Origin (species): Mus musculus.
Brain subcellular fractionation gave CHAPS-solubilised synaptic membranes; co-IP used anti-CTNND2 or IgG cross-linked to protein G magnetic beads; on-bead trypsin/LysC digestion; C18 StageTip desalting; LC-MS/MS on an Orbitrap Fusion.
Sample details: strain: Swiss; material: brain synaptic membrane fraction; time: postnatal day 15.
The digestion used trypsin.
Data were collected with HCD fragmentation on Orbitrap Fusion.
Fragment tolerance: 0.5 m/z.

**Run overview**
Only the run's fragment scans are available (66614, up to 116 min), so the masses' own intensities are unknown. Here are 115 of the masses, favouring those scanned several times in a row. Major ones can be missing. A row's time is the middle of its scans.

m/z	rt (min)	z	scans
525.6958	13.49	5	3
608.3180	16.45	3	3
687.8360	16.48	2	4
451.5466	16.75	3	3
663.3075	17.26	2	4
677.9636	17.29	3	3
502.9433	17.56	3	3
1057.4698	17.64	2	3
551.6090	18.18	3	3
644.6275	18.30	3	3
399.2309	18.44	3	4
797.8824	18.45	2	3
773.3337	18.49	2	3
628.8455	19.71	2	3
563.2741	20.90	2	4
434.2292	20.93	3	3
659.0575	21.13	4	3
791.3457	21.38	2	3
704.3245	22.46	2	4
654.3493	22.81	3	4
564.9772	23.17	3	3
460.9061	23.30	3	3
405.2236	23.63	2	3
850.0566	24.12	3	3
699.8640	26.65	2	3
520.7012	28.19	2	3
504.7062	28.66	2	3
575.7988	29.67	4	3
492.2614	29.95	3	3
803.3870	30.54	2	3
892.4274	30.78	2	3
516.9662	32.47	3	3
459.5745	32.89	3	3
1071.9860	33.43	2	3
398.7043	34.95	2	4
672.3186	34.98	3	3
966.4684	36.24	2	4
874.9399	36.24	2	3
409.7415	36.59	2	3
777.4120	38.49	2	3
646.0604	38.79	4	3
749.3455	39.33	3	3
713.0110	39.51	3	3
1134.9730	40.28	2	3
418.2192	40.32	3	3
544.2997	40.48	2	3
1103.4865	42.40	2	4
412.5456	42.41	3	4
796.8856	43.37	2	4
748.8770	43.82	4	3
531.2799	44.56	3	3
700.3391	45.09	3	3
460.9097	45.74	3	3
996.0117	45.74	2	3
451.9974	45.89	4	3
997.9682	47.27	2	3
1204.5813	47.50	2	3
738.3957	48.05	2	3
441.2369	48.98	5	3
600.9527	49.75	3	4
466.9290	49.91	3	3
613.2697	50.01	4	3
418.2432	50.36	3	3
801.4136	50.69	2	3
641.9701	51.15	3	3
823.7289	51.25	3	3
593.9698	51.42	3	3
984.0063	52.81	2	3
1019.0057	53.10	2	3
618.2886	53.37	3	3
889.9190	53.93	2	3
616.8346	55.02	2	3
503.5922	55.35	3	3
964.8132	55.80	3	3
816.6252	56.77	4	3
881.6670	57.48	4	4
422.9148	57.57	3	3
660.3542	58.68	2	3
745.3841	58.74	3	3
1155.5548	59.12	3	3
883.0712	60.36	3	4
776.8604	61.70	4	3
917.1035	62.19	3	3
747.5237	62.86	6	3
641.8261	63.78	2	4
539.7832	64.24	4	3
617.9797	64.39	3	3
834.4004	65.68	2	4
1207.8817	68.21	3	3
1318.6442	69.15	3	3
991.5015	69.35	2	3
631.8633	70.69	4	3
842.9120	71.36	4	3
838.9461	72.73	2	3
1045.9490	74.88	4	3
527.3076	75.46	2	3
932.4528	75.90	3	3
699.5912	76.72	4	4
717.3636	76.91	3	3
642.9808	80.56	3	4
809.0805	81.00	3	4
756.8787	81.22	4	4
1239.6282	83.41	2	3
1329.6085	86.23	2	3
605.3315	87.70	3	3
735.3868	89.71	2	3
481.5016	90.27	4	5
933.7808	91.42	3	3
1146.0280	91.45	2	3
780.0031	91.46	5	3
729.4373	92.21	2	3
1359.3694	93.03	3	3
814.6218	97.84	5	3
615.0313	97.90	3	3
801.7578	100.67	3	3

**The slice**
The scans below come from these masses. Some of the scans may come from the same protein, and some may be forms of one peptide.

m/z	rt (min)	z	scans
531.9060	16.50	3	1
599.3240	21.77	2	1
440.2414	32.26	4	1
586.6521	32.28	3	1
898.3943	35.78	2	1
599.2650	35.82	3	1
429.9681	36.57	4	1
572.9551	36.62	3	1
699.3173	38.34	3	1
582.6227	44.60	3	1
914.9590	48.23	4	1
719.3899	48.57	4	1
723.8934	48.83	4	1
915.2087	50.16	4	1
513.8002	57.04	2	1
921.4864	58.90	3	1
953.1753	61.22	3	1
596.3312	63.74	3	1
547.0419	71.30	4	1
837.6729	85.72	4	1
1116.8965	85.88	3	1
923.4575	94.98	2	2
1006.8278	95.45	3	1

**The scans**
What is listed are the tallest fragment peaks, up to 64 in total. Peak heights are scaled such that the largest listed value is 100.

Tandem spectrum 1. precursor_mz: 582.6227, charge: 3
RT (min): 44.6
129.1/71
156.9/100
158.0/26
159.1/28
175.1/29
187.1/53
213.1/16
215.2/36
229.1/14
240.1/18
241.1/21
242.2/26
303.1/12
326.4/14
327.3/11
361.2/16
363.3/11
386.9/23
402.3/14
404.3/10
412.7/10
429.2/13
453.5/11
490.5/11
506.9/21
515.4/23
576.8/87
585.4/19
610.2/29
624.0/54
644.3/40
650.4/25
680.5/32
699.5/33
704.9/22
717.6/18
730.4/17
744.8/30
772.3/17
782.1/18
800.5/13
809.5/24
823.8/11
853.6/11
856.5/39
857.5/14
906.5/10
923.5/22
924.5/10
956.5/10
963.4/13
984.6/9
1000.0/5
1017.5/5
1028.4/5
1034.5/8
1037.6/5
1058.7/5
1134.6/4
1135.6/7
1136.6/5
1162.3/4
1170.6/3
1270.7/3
Candidate: QEELTDEEKEIINR
Confidence: 99%
Source protein: Rabphilin-3A (Rph3a, P47708)
Interpreted peaks: 156.9 -> y1-H2O | 175.1 -> y1 | 240.1 -> b2-H2O | 241.1 -> b2-NH3 | 386.9 -> y6^2+ or b3 | 402.3 -> y3 | 506.9 -> y8-H2O^2+ | 515.4 -> y4 | 576.8 -> prec-H2O^3+ | 624.0 -> y10^2+ | 644.3 -> y5 | 680.5 -> y11^2+ | 744.8 -> y12^2+ | 772.3 -> y6 | 800.5 -> y13-H2O^2+ | 809.5 -> y13^2+

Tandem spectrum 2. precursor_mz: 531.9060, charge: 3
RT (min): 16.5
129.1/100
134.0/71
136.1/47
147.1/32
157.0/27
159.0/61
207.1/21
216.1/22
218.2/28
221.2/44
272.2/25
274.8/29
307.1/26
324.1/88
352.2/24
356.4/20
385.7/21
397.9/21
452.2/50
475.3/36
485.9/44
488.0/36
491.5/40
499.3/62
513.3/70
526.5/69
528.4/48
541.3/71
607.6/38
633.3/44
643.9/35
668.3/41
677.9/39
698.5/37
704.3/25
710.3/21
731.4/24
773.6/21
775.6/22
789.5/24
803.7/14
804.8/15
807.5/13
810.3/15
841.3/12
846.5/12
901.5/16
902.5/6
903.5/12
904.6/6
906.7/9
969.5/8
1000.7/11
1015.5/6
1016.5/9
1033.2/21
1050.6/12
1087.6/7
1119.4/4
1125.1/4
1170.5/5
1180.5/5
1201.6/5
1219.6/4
Candidate: WHQLQNENHVSSD
Confidence: 99%
Source protein: Rabphilin-3A (Rph3a, P47708)
Interpreted peaks: 134.0 -> y1 | 159.0 -> immonium W | 221.2 -> y2 | 324.1 -> b2 | 452.2 -> b3 | 643.9 -> b10^2+ | 704.3 -> y12^2+ | 807.5 -> b6 | 901.5 -> y8 | 902.5 -> y8 isotope | 1050.6 -> b8 | 1170.5 -> b9-NH3

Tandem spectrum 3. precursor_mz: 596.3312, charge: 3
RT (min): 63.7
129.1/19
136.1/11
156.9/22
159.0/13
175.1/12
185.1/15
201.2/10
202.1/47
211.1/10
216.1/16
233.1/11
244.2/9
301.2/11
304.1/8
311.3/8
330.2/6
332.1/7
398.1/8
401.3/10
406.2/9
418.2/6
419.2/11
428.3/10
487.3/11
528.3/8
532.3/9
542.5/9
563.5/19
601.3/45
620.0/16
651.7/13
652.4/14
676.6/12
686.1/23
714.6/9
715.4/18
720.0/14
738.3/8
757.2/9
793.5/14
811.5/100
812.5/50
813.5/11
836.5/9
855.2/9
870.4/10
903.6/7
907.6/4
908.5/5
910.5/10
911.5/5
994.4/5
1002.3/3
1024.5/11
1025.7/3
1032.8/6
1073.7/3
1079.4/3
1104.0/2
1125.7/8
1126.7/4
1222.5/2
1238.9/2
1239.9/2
Candidate: SNFSLLTNVPIPSNKR
Confidence: 99%
Source protein: 3',5'-cyclic-AMP phosphodiesterase 4A (Pde4a, O89084)
Interpreted peaks: 175.1 -> y1 | 185.1 -> b2-NH3 | 202.1 -> b2 | 301.2 -> y5^2+ | 332.1 -> b3-NH3 | 406.2 -> y7^2+ | 418.2 -> b4-H2O | 419.2 -> b4-NH3 | 487.3 -> y4-NH3 | 528.3 -> b10-H2O^2+ | 532.3 -> b5-NH3 | 563.5 -> y10^2+ | 601.3 -> y5 | 620.0 -> y11^2+ | 676.6 -> y12^2+ | 686.1 -> b13^2+ | 714.6 -> y6 | 720.0 -> y13^2+ | 793.5 -> y14^2+ or y7-H2O | 811.5 -> y7 | 812.5 -> y7 isotope | 910.5 -> y8 | 911.5 -> y8 isotope | 1024.5 -> y9 | 1025.7 -> y9 isotope | 1073.7 -> b10 | 1125.7 -> y10 | 1126.7 -> y10 isotope

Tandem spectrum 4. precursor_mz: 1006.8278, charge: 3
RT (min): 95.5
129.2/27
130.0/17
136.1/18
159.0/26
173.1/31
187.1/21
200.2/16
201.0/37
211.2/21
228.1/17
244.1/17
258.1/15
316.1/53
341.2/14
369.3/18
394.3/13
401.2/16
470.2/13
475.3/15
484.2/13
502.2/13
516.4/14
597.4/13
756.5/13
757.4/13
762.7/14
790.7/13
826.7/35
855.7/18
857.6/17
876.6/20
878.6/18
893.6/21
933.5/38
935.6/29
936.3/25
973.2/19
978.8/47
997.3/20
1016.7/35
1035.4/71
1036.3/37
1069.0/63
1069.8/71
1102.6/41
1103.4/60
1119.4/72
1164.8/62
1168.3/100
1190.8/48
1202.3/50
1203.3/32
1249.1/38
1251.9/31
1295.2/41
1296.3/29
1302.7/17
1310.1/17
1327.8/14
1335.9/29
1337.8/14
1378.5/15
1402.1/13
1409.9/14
Candidate: SLDISVWDYDIGKSNDYIGGCQLGISAK at M+1
Confidence: 90%
Source protein: Rabphilin-3A (Rph3a, P47708)
Interpreted peaks: 129.2 -> y1-H2O | 136.1 -> immonium Y | 159.0 -> immonium W | 173.1 -> a2 | 200.2 -> y2-H2O | 201.0 -> b2 | 316.1 -> b3 | 475.3 -> y5 | 516.4 -> b5 | 790.7 -> b14^2+ | 855.7 -> y17^2+ | 876.6 -> y9 | 933.5 -> y10 | 1202.3 -> y22^2+ | 1251.9 -> y23^2+ | 1295.2 -> y24^2+

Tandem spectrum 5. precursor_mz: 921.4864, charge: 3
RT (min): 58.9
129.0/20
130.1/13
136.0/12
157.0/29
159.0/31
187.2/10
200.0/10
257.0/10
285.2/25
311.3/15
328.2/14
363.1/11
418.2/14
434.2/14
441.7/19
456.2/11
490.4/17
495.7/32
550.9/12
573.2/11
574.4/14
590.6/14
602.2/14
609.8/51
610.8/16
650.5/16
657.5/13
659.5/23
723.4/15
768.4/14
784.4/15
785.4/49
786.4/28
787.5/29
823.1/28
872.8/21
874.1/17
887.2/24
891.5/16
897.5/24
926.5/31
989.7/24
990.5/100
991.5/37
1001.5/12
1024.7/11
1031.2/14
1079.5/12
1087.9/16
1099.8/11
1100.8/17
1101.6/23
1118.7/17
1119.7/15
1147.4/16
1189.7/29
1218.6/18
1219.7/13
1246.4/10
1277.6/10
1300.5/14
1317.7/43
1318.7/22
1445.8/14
Candidate: QRPFQQPPPAAVQQAQPM[Oxidation]SQITGLK
Confidence: 98%
Source protein: 3',5'-cyclic-AMP phosphodiesterase 4A (Pde4a, O89084)
Interpreted peaks: 159.0 -> y3^2+ | 285.2 -> b2 | 418.2 -> y4 | 441.7 -> b7^2+ | 490.4 -> b8^2+ | 495.7 -> y9^2+ | 574.4 -> b10^2+ | 609.8 -> b11^2+ | 650.5 -> b12-H2O^2+ or y12-H2O^2+ | 657.5 -> b5 | 723.4 -> y13^2+ or b13^2+ | 768.4 -> b6-NH3 | 785.4 -> b6 | 786.4 -> b6 isotope | 787.5 -> b14^2+ | 823.1 -> b15^2+ | 887.2 -> b16^2+ | 926.5 -> b17-H2O^2+ | 989.7 -> y19^2+ | 990.5 -> y9 | 991.5 -> y9 isotope | 1101.6 -> y10-NH3 | 1118.7 -> y10 | 1119.7 -> y10 isotope | 1189.7 -> y11 | 1218.6 -> b11 | 1219.7 -> b11 isotope | 1445.8 -> y13 or b13

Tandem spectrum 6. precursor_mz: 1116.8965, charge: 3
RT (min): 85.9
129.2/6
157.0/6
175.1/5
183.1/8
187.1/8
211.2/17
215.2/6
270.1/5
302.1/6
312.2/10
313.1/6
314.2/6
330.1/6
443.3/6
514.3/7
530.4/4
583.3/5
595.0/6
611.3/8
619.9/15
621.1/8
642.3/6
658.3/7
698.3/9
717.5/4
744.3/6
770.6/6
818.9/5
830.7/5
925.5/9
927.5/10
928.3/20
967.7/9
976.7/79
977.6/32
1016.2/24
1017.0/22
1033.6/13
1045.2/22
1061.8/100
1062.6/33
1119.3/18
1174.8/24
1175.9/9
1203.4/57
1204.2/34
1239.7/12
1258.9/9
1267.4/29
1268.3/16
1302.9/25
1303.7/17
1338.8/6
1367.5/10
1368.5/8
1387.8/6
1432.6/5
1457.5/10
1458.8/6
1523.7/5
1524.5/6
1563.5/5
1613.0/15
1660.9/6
Candidate: TLSPSEEAQGLLGLPSMAAEVEAPRDHLAAMR at M+1
Confidence: 90%
Source protein: 3',5'-cyclic-AMP phosphodiesterase 4A (Pde4a, O89084)
Interpreted peaks: 175.1 -> y1 | 187.1 -> a2 | 215.2 -> b2 | 302.1 -> b3 | 698.3 -> y6 | 744.3 -> b7 | 818.9 -> y15^2+ | 925.5 -> b9-H2O | 927.5 -> b19^2+ | 928.3 -> y17^2+ | 967.7 -> b28^3+ or y18-H2O^2+ | 976.7 -> y18^2+ | 1016.2 -> y29^3+ | 1045.2 -> y30^3+ | 1061.8 -> y20^2+ | 1174.8 -> y22^2+ | 1203.4 -> y23^2+ | 1267.4 -> y24^2+ | 1302.9 -> y25^2+ | 1367.5 -> y26^2+ | 1523.7 -> y29^2+

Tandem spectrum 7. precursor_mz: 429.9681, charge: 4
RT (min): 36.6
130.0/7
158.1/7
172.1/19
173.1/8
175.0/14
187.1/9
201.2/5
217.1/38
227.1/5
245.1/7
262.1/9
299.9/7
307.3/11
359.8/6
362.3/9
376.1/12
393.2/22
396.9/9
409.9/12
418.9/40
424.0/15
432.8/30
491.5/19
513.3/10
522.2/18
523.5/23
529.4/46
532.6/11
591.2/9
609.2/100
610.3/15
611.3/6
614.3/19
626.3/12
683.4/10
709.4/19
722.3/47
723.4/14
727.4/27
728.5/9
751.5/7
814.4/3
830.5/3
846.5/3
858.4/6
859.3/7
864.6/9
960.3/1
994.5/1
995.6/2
Candidate: MLNRELTHLSEMSR
Confidence: 99%
Source protein: 3',5'-cyclic-AMP phosphodiesterase 4A (Pde4a, O89084) (or a close relative)
Interpreted peaks: 158.1 -> y1-NH3 | 175.0 -> y1 | 217.1 -> a2 | 227.1 -> b2-H2O | 262.1 -> y2 | 376.1 -> y3-NH3 | 393.2 -> y3 | 491.5 -> y12^3+ | 522.2 -> y4 | 529.4 -> y13^3+ | 591.2 -> y5-H2O | 609.2 -> y5 | 610.3 -> y5 isotope | 626.3 -> b5-H2O | 722.3 -> y6 | 723.4 -> y6 isotope | 858.4 -> b7 | 859.3 -> y7 | 960.3 -> y8 | 995.6 -> b8

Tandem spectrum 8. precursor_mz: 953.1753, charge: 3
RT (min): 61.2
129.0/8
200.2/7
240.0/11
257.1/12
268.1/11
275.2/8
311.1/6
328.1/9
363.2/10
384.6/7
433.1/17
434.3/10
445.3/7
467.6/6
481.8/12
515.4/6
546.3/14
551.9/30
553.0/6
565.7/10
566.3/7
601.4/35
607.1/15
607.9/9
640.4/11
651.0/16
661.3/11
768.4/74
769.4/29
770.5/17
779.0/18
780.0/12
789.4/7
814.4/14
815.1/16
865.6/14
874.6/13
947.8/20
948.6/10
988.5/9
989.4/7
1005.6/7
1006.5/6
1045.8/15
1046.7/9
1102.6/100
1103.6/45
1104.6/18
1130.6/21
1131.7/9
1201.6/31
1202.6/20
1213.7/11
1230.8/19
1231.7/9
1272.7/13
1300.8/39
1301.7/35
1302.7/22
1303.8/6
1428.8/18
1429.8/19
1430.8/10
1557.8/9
Candidate: [Gln->pyro-Glu]-QRPFQQPPPAAVQQAQPMSQITGLKK
Confidence: 99%
Source protein: 3',5'-cyclic-AMP phosphodiesterase 4A (Pde4a, O89084)
Interpreted peaks: 257.1 -> b4^2+ or y2-H2O | 268.1 -> b2 | 275.2 -> y2 | 384.6 -> b6^2+ | 433.1 -> b7^2+ | 445.3 -> y4 | 481.8 -> b8^2+ | 546.3 -> y5 | 551.9 -> y10^2+ | 566.3 -> b10^2+ | 601.4 -> b11^2+ | 640.4 -> b5 | 651.0 -> b12^2+ | 768.4 -> b6 | 769.4 -> b6 isotope | 779.0 -> b14^2+ | 814.4 -> b15^2+ | 874.6 -> y8 | 1005.6 -> y9 | 1045.8 -> y20^2+ | 1102.6 -> y10 | 1103.6 -> y10 isotope | 1130.6 -> b10 | 1131.7 -> b10 isotope | 1201.6 -> b11 | 1202.6 -> b11 isotope | 1213.7 -> y11-NH3 | 1230.8 -> y11 | 1231.7 -> y11 isotope | 1272.7 -> a12 | 1300.8 -> b12 | 1301.7 -> y12 | 1302.7 -> y12 isotope | 1428.8 -> b13 | 1429.8 -> y13 | 1430.8 -> y13 isotope | 1557.8 -> y14

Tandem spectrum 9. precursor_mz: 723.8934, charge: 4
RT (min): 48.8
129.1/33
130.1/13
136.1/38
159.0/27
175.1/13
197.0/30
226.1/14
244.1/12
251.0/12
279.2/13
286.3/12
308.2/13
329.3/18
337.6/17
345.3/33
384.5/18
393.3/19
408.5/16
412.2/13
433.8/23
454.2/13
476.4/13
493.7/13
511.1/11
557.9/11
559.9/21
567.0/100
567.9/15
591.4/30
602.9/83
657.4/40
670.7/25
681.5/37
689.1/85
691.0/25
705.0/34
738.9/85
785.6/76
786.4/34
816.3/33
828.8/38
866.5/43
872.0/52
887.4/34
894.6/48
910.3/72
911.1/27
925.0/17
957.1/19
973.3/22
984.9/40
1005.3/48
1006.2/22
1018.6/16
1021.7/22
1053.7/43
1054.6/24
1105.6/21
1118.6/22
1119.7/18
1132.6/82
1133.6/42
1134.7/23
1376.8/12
Candidate: not identified

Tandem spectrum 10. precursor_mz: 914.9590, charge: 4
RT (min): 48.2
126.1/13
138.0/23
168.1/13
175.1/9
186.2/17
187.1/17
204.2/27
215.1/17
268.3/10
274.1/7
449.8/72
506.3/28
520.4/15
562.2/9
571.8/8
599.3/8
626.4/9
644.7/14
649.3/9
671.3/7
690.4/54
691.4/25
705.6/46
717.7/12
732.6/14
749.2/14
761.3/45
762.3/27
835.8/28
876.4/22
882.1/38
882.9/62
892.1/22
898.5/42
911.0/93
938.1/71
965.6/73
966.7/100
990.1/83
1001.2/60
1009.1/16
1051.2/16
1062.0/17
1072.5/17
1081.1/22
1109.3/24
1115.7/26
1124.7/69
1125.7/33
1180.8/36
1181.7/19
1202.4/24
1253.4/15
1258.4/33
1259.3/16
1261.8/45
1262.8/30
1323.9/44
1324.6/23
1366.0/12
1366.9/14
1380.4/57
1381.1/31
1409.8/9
Candidate: RLEAENGPTPSPGRSPLDSQASPGLMLHAGAATSQR
Confidence: 90%
Source protein: 3',5'-cyclic-AMP phosphodiesterase 4A (Pde4a, O89084)
Interpreted peaks: 175.1 -> y1 | 449.8 -> y9^2+ | 506.3 -> y10^2+ | 562.2 -> y5 | 571.8 -> y11^2+ | 599.3 -> b5 | 671.3 -> y20^3+ | 690.4 -> y7 | 691.4 -> y7 isotope | 705.6 -> y14^2+ | 749.2 -> y15^2+ | 761.3 -> y8 | 762.3 -> y8 isotope | 892.1 -> y18^2+ | 898.5 -> y9 | 938.1 -> b18^2+ | 990.1 -> b29^3+ | 1009.1 -> b30^3+ | 1081.1 -> b21^2+ | 1115.7 -> b22-H2O^2+ | 1124.7 -> b22^2+ | 1253.4 -> y25^2+ | 1258.4 -> b25^2+ | 1323.9 -> b26^2+ | 1380.4 -> b27^2+ | 1409.8 -> y14

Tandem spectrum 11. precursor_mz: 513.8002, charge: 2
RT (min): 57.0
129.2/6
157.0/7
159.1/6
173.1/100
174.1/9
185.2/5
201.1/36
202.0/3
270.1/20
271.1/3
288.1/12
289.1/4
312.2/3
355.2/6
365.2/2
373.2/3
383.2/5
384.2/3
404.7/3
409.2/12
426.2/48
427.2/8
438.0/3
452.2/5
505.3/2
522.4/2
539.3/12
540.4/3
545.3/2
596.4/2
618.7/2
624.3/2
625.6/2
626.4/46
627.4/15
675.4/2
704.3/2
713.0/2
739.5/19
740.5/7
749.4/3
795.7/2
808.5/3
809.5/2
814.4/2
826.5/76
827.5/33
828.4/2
Candidate: SLSLSLPGPR
Confidence: 99%
Source protein: 3',5'-cyclic-AMP phosphodiesterase 4A (Pde4a, O89084)
Interpreted peaks: 157.0 -> y1-H2O | 173.1 -> a2 | 201.1 -> b2 | 270.1 -> b3-H2O | 288.1 -> b3 | 312.2 -> y3-NH3 | 373.2 -> a4 | 383.2 -> b4-H2O | 409.2 -> y4-NH3 | 426.2 -> y4 | 427.2 -> y4 isotope | 522.4 -> y5-NH3 | 539.3 -> y5 | 540.4 -> y5 isotope | 626.4 -> y6 | 627.4 -> y6 isotope | 739.5 -> y7 | 740.5 -> y7 isotope | 808.5 -> y8-H2O | 826.5 -> y8 | 827.5 -> y8 isotope

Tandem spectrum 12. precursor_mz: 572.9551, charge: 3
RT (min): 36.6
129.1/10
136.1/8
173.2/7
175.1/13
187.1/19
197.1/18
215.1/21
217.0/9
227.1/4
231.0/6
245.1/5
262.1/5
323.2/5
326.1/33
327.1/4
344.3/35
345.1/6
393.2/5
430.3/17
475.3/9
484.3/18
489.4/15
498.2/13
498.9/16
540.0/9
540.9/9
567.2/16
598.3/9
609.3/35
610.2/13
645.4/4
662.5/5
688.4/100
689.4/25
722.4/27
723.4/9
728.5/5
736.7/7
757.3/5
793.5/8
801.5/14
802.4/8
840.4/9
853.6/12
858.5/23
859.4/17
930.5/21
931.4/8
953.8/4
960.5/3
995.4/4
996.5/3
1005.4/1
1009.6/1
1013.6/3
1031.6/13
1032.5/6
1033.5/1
The same neutral mass as scan 7, in a different charge state and at about the same time. Recurring here: scan 7's b7, b8, y1, y2, y3, y5, y6 and y8.
Candidate: MLNRELTHLSEMSR
Confidence: 99%
Source protein: 3',5'-cyclic-AMP phosphodiesterase 4A (Pde4a, O89084) (or a close relative)
Interpreted peaks: 175.1 -> y1 | 197.1 -> y3^2+ | 217.0 -> a2 | 227.1 -> b2-H2O | 262.1 -> y2 | 393.2 -> y3 | 430.3 -> y7^2+ | 489.4 -> b8-H2O^2+ | 498.2 -> b8^2+ or b4-NH3 | 567.2 -> prec-H2O^3+ | 598.3 -> b10^2+ | 609.3 -> y5 | 610.2 -> y5 isotope | 722.4 -> y6 | 723.4 -> y6 isotope | 736.7 -> y12^2+ | 757.3 -> b6 | 793.5 -> y13^2+ | 840.4 -> b7-H2O | 858.5 -> b7 | 960.5 -> y8 | 995.4 -> b8 | 996.5 -> b8 isotope

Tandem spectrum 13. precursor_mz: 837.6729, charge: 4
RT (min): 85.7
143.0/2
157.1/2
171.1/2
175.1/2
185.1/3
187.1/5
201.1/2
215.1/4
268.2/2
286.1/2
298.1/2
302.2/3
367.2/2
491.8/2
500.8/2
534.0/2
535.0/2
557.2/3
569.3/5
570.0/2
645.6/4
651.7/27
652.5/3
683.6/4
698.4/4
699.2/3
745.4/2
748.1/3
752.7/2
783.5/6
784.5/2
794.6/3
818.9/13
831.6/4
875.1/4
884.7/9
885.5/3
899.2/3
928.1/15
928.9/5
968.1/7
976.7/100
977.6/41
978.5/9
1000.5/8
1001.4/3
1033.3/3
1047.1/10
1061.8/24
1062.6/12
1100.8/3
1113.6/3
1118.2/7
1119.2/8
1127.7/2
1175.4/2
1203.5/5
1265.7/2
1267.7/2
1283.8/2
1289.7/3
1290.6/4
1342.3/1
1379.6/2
Candidate: TLSPSEEAQGLLGLPSMAAEVEAPRDHLAAMR
Confidence: 99%
Source protein: 3',5'-cyclic-AMP phosphodiesterase 4A (Pde4a, O89084)
Interpreted peaks: 175.1 -> y1 | 187.1 -> a2 | 215.1 -> b2 | 302.2 -> b3 | 534.0 -> y9^2+ | 569.3 -> y10^2+ | 651.7 -> y18^3+ | 698.4 -> y6 | 818.9 -> y15^2+ | 884.7 -> y16^2+ | 928.1 -> y17^2+ | 976.7 -> y18^2+ | 1000.5 -> b10 | 1001.4 -> b10 isotope | 1061.8 -> y20^2+ | 1113.6 -> b11 | 1118.2 -> y21^2+ | 1203.5 -> y23^2+ | 1283.8 -> b13

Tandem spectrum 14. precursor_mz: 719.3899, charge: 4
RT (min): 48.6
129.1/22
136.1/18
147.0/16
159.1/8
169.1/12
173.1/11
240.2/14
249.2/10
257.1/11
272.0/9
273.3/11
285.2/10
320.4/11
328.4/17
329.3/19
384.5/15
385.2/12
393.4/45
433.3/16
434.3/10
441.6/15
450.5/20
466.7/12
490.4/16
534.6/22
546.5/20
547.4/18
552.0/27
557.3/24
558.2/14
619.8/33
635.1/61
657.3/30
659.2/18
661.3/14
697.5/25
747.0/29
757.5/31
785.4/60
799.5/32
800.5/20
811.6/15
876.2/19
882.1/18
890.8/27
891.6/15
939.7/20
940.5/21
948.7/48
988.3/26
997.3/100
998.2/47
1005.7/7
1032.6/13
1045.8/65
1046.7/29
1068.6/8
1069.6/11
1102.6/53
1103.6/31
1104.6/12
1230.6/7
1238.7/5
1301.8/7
Compared with scan 8, the neutral mass is about 17.03 Da heavier. The peaks in common include that scan's y5, y9, y10, y10^2+, y11, y12 and y20^2+. Moved by the same mass, divided by the ion's charge: scan 8's b2 to 285.2, b5 to 657.3, b6 to 785.4, b6^2+ to 393.4, b7^2+ to 441.6.
Candidate: QRPFQQPPPAAVQQAQPMSQITGLKK
Confidence: 90%
Source protein: 3',5'-cyclic-AMP phosphodiesterase 4A (Pde4a, O89084)
Interpreted peaks: 129.1 -> y1-H2O | 147.0 -> y1 | 257.1 -> a2 or y2-H2O | 285.2 -> b2 | 329.3 -> b5^2+ | 393.4 -> b6^2+ | 441.6 -> b7^2+ | 490.4 -> b8^2+ | 546.5 -> y5 | 552.0 -> y10^2+ | 657.3 -> b5 | 697.5 -> y20^3+ | 757.5 -> a6 | 785.4 -> b6 | 939.7 -> y18-H2O^2+ | 948.7 -> y18^2+ | 997.3 -> y19^2+ | 1005.7 -> y9 | 1045.8 -> y20^2+ | 1102.6 -> y10 | 1103.6 -> y10 isotope | 1230.6 -> y11 | 1301.8 -> y12

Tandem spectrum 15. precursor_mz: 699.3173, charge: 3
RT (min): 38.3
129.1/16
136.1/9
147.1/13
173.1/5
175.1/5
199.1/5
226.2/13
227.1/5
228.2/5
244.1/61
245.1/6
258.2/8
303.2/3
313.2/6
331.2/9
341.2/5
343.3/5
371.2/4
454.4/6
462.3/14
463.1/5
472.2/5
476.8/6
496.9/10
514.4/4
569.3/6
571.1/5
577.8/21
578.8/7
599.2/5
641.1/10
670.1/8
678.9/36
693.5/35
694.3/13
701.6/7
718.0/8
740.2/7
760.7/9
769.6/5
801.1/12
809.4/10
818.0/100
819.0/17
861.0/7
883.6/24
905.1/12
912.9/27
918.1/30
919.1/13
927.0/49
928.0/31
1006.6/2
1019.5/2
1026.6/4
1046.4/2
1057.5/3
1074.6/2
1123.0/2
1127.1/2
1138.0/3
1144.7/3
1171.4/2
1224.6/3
Candidate: RESFLYRSDSDYDMSPK
Confidence: 99%
Source protein: 3',5'-cyclic-AMP phosphodiesterase 4A (Pde4a, O89084)
Interpreted peaks: 129.1 -> a1 or y1-H2O | 136.1 -> immonium Y | 147.1 -> y1 | 226.2 -> y2-H2O | 244.1 -> y2 | 258.2 -> a2 | 313.2 -> y3-H2O | 331.2 -> y3 | 462.3 -> y4 | 463.1 -> y4 isotope | 476.8 -> b7^2+ | 577.8 -> b9^2+ | 678.9 -> b11^2+ | 693.5 -> prec-H2O^3+ | 740.2 -> y6 | 760.7 -> b12^2+ | 818.0 -> b13^2+ | 883.6 -> b14^2+ | 918.1 -> b15-H2O^2+ | 927.0 -> b15^2+ | 1057.5 -> y9 | 1224.6 -> b10-NH3

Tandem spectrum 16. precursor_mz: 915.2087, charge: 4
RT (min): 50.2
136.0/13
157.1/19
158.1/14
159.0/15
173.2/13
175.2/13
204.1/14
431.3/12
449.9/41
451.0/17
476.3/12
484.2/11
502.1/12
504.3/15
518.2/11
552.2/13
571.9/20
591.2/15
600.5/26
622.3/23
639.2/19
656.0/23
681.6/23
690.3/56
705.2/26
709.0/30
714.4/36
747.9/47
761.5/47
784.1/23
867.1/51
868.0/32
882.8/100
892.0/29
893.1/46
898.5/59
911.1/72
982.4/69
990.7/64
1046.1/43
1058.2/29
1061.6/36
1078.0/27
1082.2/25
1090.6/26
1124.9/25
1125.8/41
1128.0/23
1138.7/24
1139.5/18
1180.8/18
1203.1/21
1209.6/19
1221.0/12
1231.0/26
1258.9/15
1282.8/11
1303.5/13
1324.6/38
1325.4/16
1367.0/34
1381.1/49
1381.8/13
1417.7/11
Candidate: RLEAEN[Deamidated]GPTPSPGRSPLDSQASPGLMLHAGAATSQR
Confidence: 40%
Source protein: 3',5'-cyclic-AMP phosphodiesterase 4A (Pde4a, O89084), if the peptide is right
Interpreted peaks: 136.0 -> b2^2+ | 175.2 -> y1 | 449.9 -> y9^2+ | 571.9 -> y11^2+ | 690.3 -> y7 | 714.4 -> b6 | 761.5 -> y8 | 892.0 -> y18^2+ | 898.5 -> y9 | 911.1 -> prec-H2O^4+ | 982.4 -> b19^2+ or y30^3+ | 1046.1 -> b20^2+ | 1090.6 -> b33^3+ | 1258.9 -> b25^2+ | 1324.6 -> b26^2+ | 1381.1 -> b27^2+

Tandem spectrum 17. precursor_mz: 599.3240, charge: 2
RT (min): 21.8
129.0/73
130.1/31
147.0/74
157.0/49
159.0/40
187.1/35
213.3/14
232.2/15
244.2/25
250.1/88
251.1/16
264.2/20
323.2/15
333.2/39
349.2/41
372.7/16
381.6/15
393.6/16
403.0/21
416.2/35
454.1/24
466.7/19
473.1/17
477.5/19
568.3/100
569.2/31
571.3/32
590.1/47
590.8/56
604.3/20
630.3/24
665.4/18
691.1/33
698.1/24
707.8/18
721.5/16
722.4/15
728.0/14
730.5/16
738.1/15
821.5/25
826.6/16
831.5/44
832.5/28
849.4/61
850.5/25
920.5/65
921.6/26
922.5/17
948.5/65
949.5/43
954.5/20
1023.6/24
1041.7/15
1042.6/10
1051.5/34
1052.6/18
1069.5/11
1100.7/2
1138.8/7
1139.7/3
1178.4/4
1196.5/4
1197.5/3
Candidate: RSPLGGPPSVCK
Confidence: 99%
Source protein: 3',5'-cyclic-AMP phosphodiesterase 4A (Pde4a, O89084)
Interpreted peaks: 129.0 -> a1 or y1-H2O | 147.0 -> y1 | 244.2 -> b2 | 250.1 -> y2 | 323.2 -> b3-H2O | 333.2 -> b7^2+ | 349.2 -> y3 | 372.7 -> y8^2+ or b8-H2O^2+ | 568.3 -> b6 | 569.2 -> b6 isotope | 590.1 -> prec-H2O^2+ | 630.3 -> y6 | 665.4 -> b7 | 821.5 -> a9 | 831.5 -> b9-H2O | 832.5 -> b9-H2O isotope | 849.4 -> b9 | 850.5 -> b9 isotope | 948.5 -> b10 | 949.5 -> b10 isotope | 954.5 -> y10 | 1023.6 -> a11 or y11-H2O | 1041.7 -> y11 | 1042.6 -> y11 isotope | 1051.5 -> b11 | 1052.6 -> b11 isotope

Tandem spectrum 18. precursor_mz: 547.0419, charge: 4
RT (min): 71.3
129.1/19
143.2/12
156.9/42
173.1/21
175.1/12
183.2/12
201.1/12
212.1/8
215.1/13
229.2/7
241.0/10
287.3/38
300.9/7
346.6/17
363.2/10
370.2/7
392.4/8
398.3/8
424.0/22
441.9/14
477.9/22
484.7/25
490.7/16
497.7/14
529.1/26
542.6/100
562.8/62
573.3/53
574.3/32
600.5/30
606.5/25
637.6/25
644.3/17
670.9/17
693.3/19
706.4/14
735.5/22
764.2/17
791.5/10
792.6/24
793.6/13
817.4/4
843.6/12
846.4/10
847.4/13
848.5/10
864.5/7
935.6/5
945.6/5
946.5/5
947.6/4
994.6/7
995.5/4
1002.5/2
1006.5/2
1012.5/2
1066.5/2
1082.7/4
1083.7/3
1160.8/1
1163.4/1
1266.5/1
Candidate: QEELTDEEKEIINRVIAR
Confidence: 99%
Source protein: Rabphilin-3A (Rph3a, P47708)
Interpreted peaks: 156.9 -> y1-H2O | 175.1 -> y1 | 229.2 -> y2-NH3 | 241.0 -> b2-NH3 | 370.2 -> b3-NH3 | 477.9 -> y8^2+ | 490.7 -> y12^3+ | 529.1 -> y13^3+ | 562.8 -> y14^3+ | 573.3 -> a5 | 600.5 -> y15^3+ | 606.5 -> y10^2+ | 670.9 -> y11^2+ | 735.5 -> y12^2+ | 817.4 -> a7 | 843.6 -> y14^2+ | 864.5 -> b14^2+ | 946.5 -> a8

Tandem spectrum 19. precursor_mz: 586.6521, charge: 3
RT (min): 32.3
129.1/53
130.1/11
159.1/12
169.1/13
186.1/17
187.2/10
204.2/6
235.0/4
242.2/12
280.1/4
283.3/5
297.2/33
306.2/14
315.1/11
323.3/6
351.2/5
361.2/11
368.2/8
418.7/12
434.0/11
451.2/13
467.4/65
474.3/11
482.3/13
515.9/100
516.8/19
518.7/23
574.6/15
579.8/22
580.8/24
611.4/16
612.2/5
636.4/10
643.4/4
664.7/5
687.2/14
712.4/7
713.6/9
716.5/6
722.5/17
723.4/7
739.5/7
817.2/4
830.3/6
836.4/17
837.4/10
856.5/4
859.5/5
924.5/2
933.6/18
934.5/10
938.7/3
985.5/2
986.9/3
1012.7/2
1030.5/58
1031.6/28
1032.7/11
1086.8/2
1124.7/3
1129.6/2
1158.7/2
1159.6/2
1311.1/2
Candidate: EGQATLKPPPQHLWR
Confidence: 99%
Source protein: 3',5'-cyclic-AMP phosphodiesterase 4A (Pde4a, O89084)
Interpreted peaks: 159.1 -> immonium W | 169.1 -> b2-H2O | 297.2 -> b3-H2O | 306.2 -> y4^2+ | 315.1 -> b3 | 361.2 -> y2 | 368.2 -> b4-H2O | 418.7 -> y6^2+ | 467.4 -> y7^2+ | 474.3 -> y3 | 482.3 -> y12^3+ | 515.9 -> y8^2+ | 574.6 -> b11^2+ | 579.8 -> y9^2+ | 580.8 -> prec-H2O^3+ | 611.4 -> y4 | 612.2 -> y4 isotope | 636.4 -> y10^2+ | 687.2 -> y11^2+ | 713.6 -> y12-H2O^2+ | 722.5 -> y12^2+ | 739.5 -> y5 | 836.4 -> y6 | 837.4 -> y6 isotope | 933.6 -> y7 | 934.5 -> y7 isotope | 1030.5 -> y8 | 1031.6 -> y8 isotope | 1129.6 -> b11-H2O | 1158.7 -> y9

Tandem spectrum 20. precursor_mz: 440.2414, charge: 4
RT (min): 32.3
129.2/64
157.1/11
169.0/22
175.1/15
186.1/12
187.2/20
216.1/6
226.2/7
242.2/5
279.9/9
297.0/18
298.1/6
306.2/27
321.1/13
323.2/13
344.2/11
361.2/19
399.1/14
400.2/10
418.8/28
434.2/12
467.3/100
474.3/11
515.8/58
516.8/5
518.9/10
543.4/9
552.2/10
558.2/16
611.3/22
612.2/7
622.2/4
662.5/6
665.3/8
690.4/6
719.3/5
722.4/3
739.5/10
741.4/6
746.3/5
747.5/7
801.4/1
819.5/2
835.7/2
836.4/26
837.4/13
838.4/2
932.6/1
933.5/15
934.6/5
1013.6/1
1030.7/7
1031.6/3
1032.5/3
Same neutral mass as scan 19, in a different charge state and at about the same time. Shared peaks include scan 19's y4^2+, y5, y6, y6^2+, y7, y7^2+, y8 and y8^2+.
Candidate: EGQATLKPPPQHLWR
Confidence: 99%
Source protein: 3',5'-cyclic-AMP phosphodiesterase 4A (Pde4a, O89084)
Interpreted peaks: 157.1 -> y1-H2O | 169.0 -> b2-H2O | 175.1 -> y1 | 187.2 -> b2 | 297.0 -> b3-H2O | 306.2 -> y4^2+ | 344.2 -> y8^3+ or y2-NH3 | 361.2 -> y2 | 418.8 -> y6^2+ | 467.3 -> y7^2+ | 474.3 -> y3 | 515.8 -> y8^2+ | 611.3 -> y4 | 612.2 -> y4 isotope | 690.4 -> b13-H2O^2+ | 739.5 -> y5 | 819.5 -> y6-NH3 | 836.4 -> y6 | 837.4 -> y6 isotope | 933.5 -> y7 | 934.6 -> y7 isotope | 1030.7 -> y8 | 1031.6 -> y8 isotope

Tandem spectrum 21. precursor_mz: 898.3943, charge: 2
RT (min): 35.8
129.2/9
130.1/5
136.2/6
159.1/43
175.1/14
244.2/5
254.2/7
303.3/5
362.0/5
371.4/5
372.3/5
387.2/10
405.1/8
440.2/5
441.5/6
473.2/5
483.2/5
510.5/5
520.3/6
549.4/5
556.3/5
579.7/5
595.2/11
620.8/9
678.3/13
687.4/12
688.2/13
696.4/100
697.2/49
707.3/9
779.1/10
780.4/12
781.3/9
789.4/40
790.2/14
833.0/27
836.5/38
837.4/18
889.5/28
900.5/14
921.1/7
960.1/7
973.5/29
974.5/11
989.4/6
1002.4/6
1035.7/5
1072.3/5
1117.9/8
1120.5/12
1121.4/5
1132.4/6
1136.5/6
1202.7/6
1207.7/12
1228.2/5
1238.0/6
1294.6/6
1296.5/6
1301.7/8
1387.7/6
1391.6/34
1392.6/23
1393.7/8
Candidate: MSWPSSFHGTGTGGGSSR
Confidence: 99%
Source protein: 3',5'-cyclic-AMP phosphodiesterase 4A (Pde4a, O89084)
Interpreted peaks: 159.1 -> immonium W | 175.1 -> y1 | 244.2 -> y2-H2O | 387.2 -> b3-H2O | 405.1 -> b3 | 520.3 -> y6 | 595.2 -> y13-H2O^2+ | 678.3 -> y8 | 696.4 -> y15^2+ | 780.4 -> y16-H2O^2+ | 789.4 -> y16^2+ | 833.0 -> y17^2+ | 836.5 -> y10 | 837.4 -> y10 isotope | 889.5 -> prec-H2O^2+ | 973.5 -> y11 | 974.5 -> y11 isotope | 989.4 -> a9 | 1120.5 -> y12 | 1121.4 -> y12 isotope | 1207.7 -> y13 | 1294.6 -> y14 | 1391.6 -> y15 | 1392.6 -> y15 isotope

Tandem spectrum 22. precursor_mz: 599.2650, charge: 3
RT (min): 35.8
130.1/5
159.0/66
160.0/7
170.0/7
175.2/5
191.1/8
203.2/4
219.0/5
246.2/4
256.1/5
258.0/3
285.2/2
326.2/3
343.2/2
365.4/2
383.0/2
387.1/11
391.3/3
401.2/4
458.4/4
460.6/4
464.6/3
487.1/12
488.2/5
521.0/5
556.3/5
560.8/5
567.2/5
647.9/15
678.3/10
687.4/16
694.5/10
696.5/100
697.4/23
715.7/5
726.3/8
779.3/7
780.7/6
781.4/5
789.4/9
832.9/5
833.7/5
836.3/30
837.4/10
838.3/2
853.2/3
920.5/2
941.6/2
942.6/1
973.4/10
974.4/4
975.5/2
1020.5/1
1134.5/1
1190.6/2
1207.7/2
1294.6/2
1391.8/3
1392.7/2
Same neutral mass as scan 21, at another charge and at about the same time. The peaks in common include scan 21's y8, y10, y11, y13, y14, y15^2+, y16^2+ and y17^2+.
Candidate: MSWPSSFHGTGTGGGSSR
Confidence: 99%
Source protein: 3',5'-cyclic-AMP phosphodiesterase 4A (Pde4a, O89084)
Interpreted peaks: 159.0 -> immonium W | 191.1 -> a2 | 219.0 -> b2 | 387.1 -> b3-H2O | 487.1 -> y11^2+ | 560.8 -> y12^2+ | 647.9 -> y14^2+ | 678.3 -> y8 | 696.5 -> y15^2+ | 779.3 -> y9 | 789.4 -> y16^2+ | 832.9 -> y17^2+ | 836.3 -> y10 | 837.4 -> y10 isotope | 973.4 -> y11 | 974.4 -> y11 isotope | 1207.7 -> y13 | 1294.6 -> y14

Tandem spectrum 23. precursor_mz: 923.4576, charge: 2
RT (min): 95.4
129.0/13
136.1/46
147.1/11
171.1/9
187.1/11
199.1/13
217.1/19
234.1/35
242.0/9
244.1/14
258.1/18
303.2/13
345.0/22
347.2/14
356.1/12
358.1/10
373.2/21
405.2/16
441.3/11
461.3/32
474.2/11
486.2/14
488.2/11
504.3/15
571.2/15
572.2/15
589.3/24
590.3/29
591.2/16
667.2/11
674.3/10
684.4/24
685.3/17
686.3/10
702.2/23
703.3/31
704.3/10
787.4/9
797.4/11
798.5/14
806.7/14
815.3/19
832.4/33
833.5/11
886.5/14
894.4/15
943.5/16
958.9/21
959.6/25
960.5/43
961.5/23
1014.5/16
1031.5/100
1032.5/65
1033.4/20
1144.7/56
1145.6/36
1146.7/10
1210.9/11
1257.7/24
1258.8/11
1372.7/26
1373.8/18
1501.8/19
Candidate: TDQEDLLAQELENLSK
Confidence: 99%
Source protein: 3',5'-cyclic-AMP phosphodiesterase 4A (Pde4a, O89084)
Interpreted peaks: 129.0 -> y1-H2O | 147.1 -> y1 | 199.1 -> b2-H2O | 217.1 -> b2 | 234.1 -> y2 | 345.0 -> b3 | 347.2 -> y3 | 461.3 -> y4 | 474.2 -> b4 | 571.2 -> b5-H2O | 589.3 -> b5 | 590.3 -> y5 | 674.3 -> a6 | 684.4 -> b6-H2O | 702.2 -> b6 | 703.3 -> y6 | 704.3 -> y6 isotope | 787.4 -> a7 | 797.4 -> b7-H2O | 815.3 -> b7 | 832.4 -> y7 | 833.5 -> y7 isotope | 886.5 -> b8 | 943.5 -> y8-NH3 | 960.5 -> y8 | 961.5 -> y8 isotope | 1014.5 -> b9 or y9-NH3 | 1031.5 -> y9 | 1032.5 -> y9 isotope | 1144.7 -> y10 | 1145.6 -> y10 isotope | 1257.7 -> y11 | 1258.8 -> y11 isotope | 1372.7 -> y12 | 1373.8 -> y12 isotope | 1501.8 -> y13

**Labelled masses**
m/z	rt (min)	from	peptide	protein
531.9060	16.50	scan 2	WHQLQNENHVSSD	Rph3a
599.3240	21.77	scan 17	RSPLGGPPSVCK	Pde4a
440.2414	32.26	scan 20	EGQATLKPPPQHLWR	Pde4a
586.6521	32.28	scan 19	EGQATLKPPPQHLWR	Pde4a
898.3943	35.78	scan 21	MSWPSSFHGTGTGGGSSR	Pde4a
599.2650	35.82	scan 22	MSWPSSFHGTGTGGGSSR	Pde4a
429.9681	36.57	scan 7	MLNRELTHLSEMSR	Pde4a (or a close relative)
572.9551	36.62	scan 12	MLNRELTHLSEMSR	Pde4a (or a close relative)
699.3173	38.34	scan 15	RESFLYRSDSDYDMSPK	Pde4a
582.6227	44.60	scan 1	QEELTDEEKEIINR	Rph3a
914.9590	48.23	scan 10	RLEAENGPTPSPGRSPLDSQASPGLMLHAGAATSQR	Pde4a
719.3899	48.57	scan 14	QRPFQQPPPAAVQQAQPMSQITGLKK	Pde4a
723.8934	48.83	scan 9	no label	-
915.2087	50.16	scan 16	RLEAEN[Deamidated]GPTPSPGRSPLDSQASPGLMLHAGAATSQR (only a guess)	Pde4a, if the peptide is right
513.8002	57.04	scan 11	SLSLSLPGPR	Pde4a
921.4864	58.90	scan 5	QRPFQQPPPAAVQQAQPM[Oxidation]SQITGLK	Pde4a
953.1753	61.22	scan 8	[Gln->pyro-Glu]-QRPFQQPPPAAVQQAQPMSQITGLKK	Pde4a
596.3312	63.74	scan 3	SNFSLLTNVPIPSNKR	Pde4a
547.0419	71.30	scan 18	QEELTDEEKEIINRVIAR	Rph3a
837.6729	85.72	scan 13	TLSPSEEAQGLLGLPSMAAEVEAPRDHLAAMR	Pde4a
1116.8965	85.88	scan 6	TLSPSEEAQGLLGLPSMAAEVEAPRDHLAAMR at M+1	Pde4a
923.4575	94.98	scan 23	TDQEDLLAQELENLSK	Pde4a
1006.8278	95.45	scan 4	SLDISVWDYDIGKSNDYIGGCQLGISAK at M+1	Rph3a

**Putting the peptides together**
- Scans 1, 2, 4 and 18: 4 peptides of Rabphilin-3A (Rph3a, P47708). These scans cover residues 43-60, 621-648 and 669-681 of its 681 residues.
- Scans 3, 5, 6, 7, 8, 10, 11, 12, 13, 14, 15, 17, 19, 20, 21, 22 and 23: 12 peptides of 3',5'-cyclic-AMP phosphodiesterase 4A (Pde4a, O89084). These scans cover residues 11-35, 84-154, 188-214, 260-273, 302-327, 345-360 and 784-815 of its 844 residues. 1 of the peptides could also come from a close relative. Scan 16 may belong here too.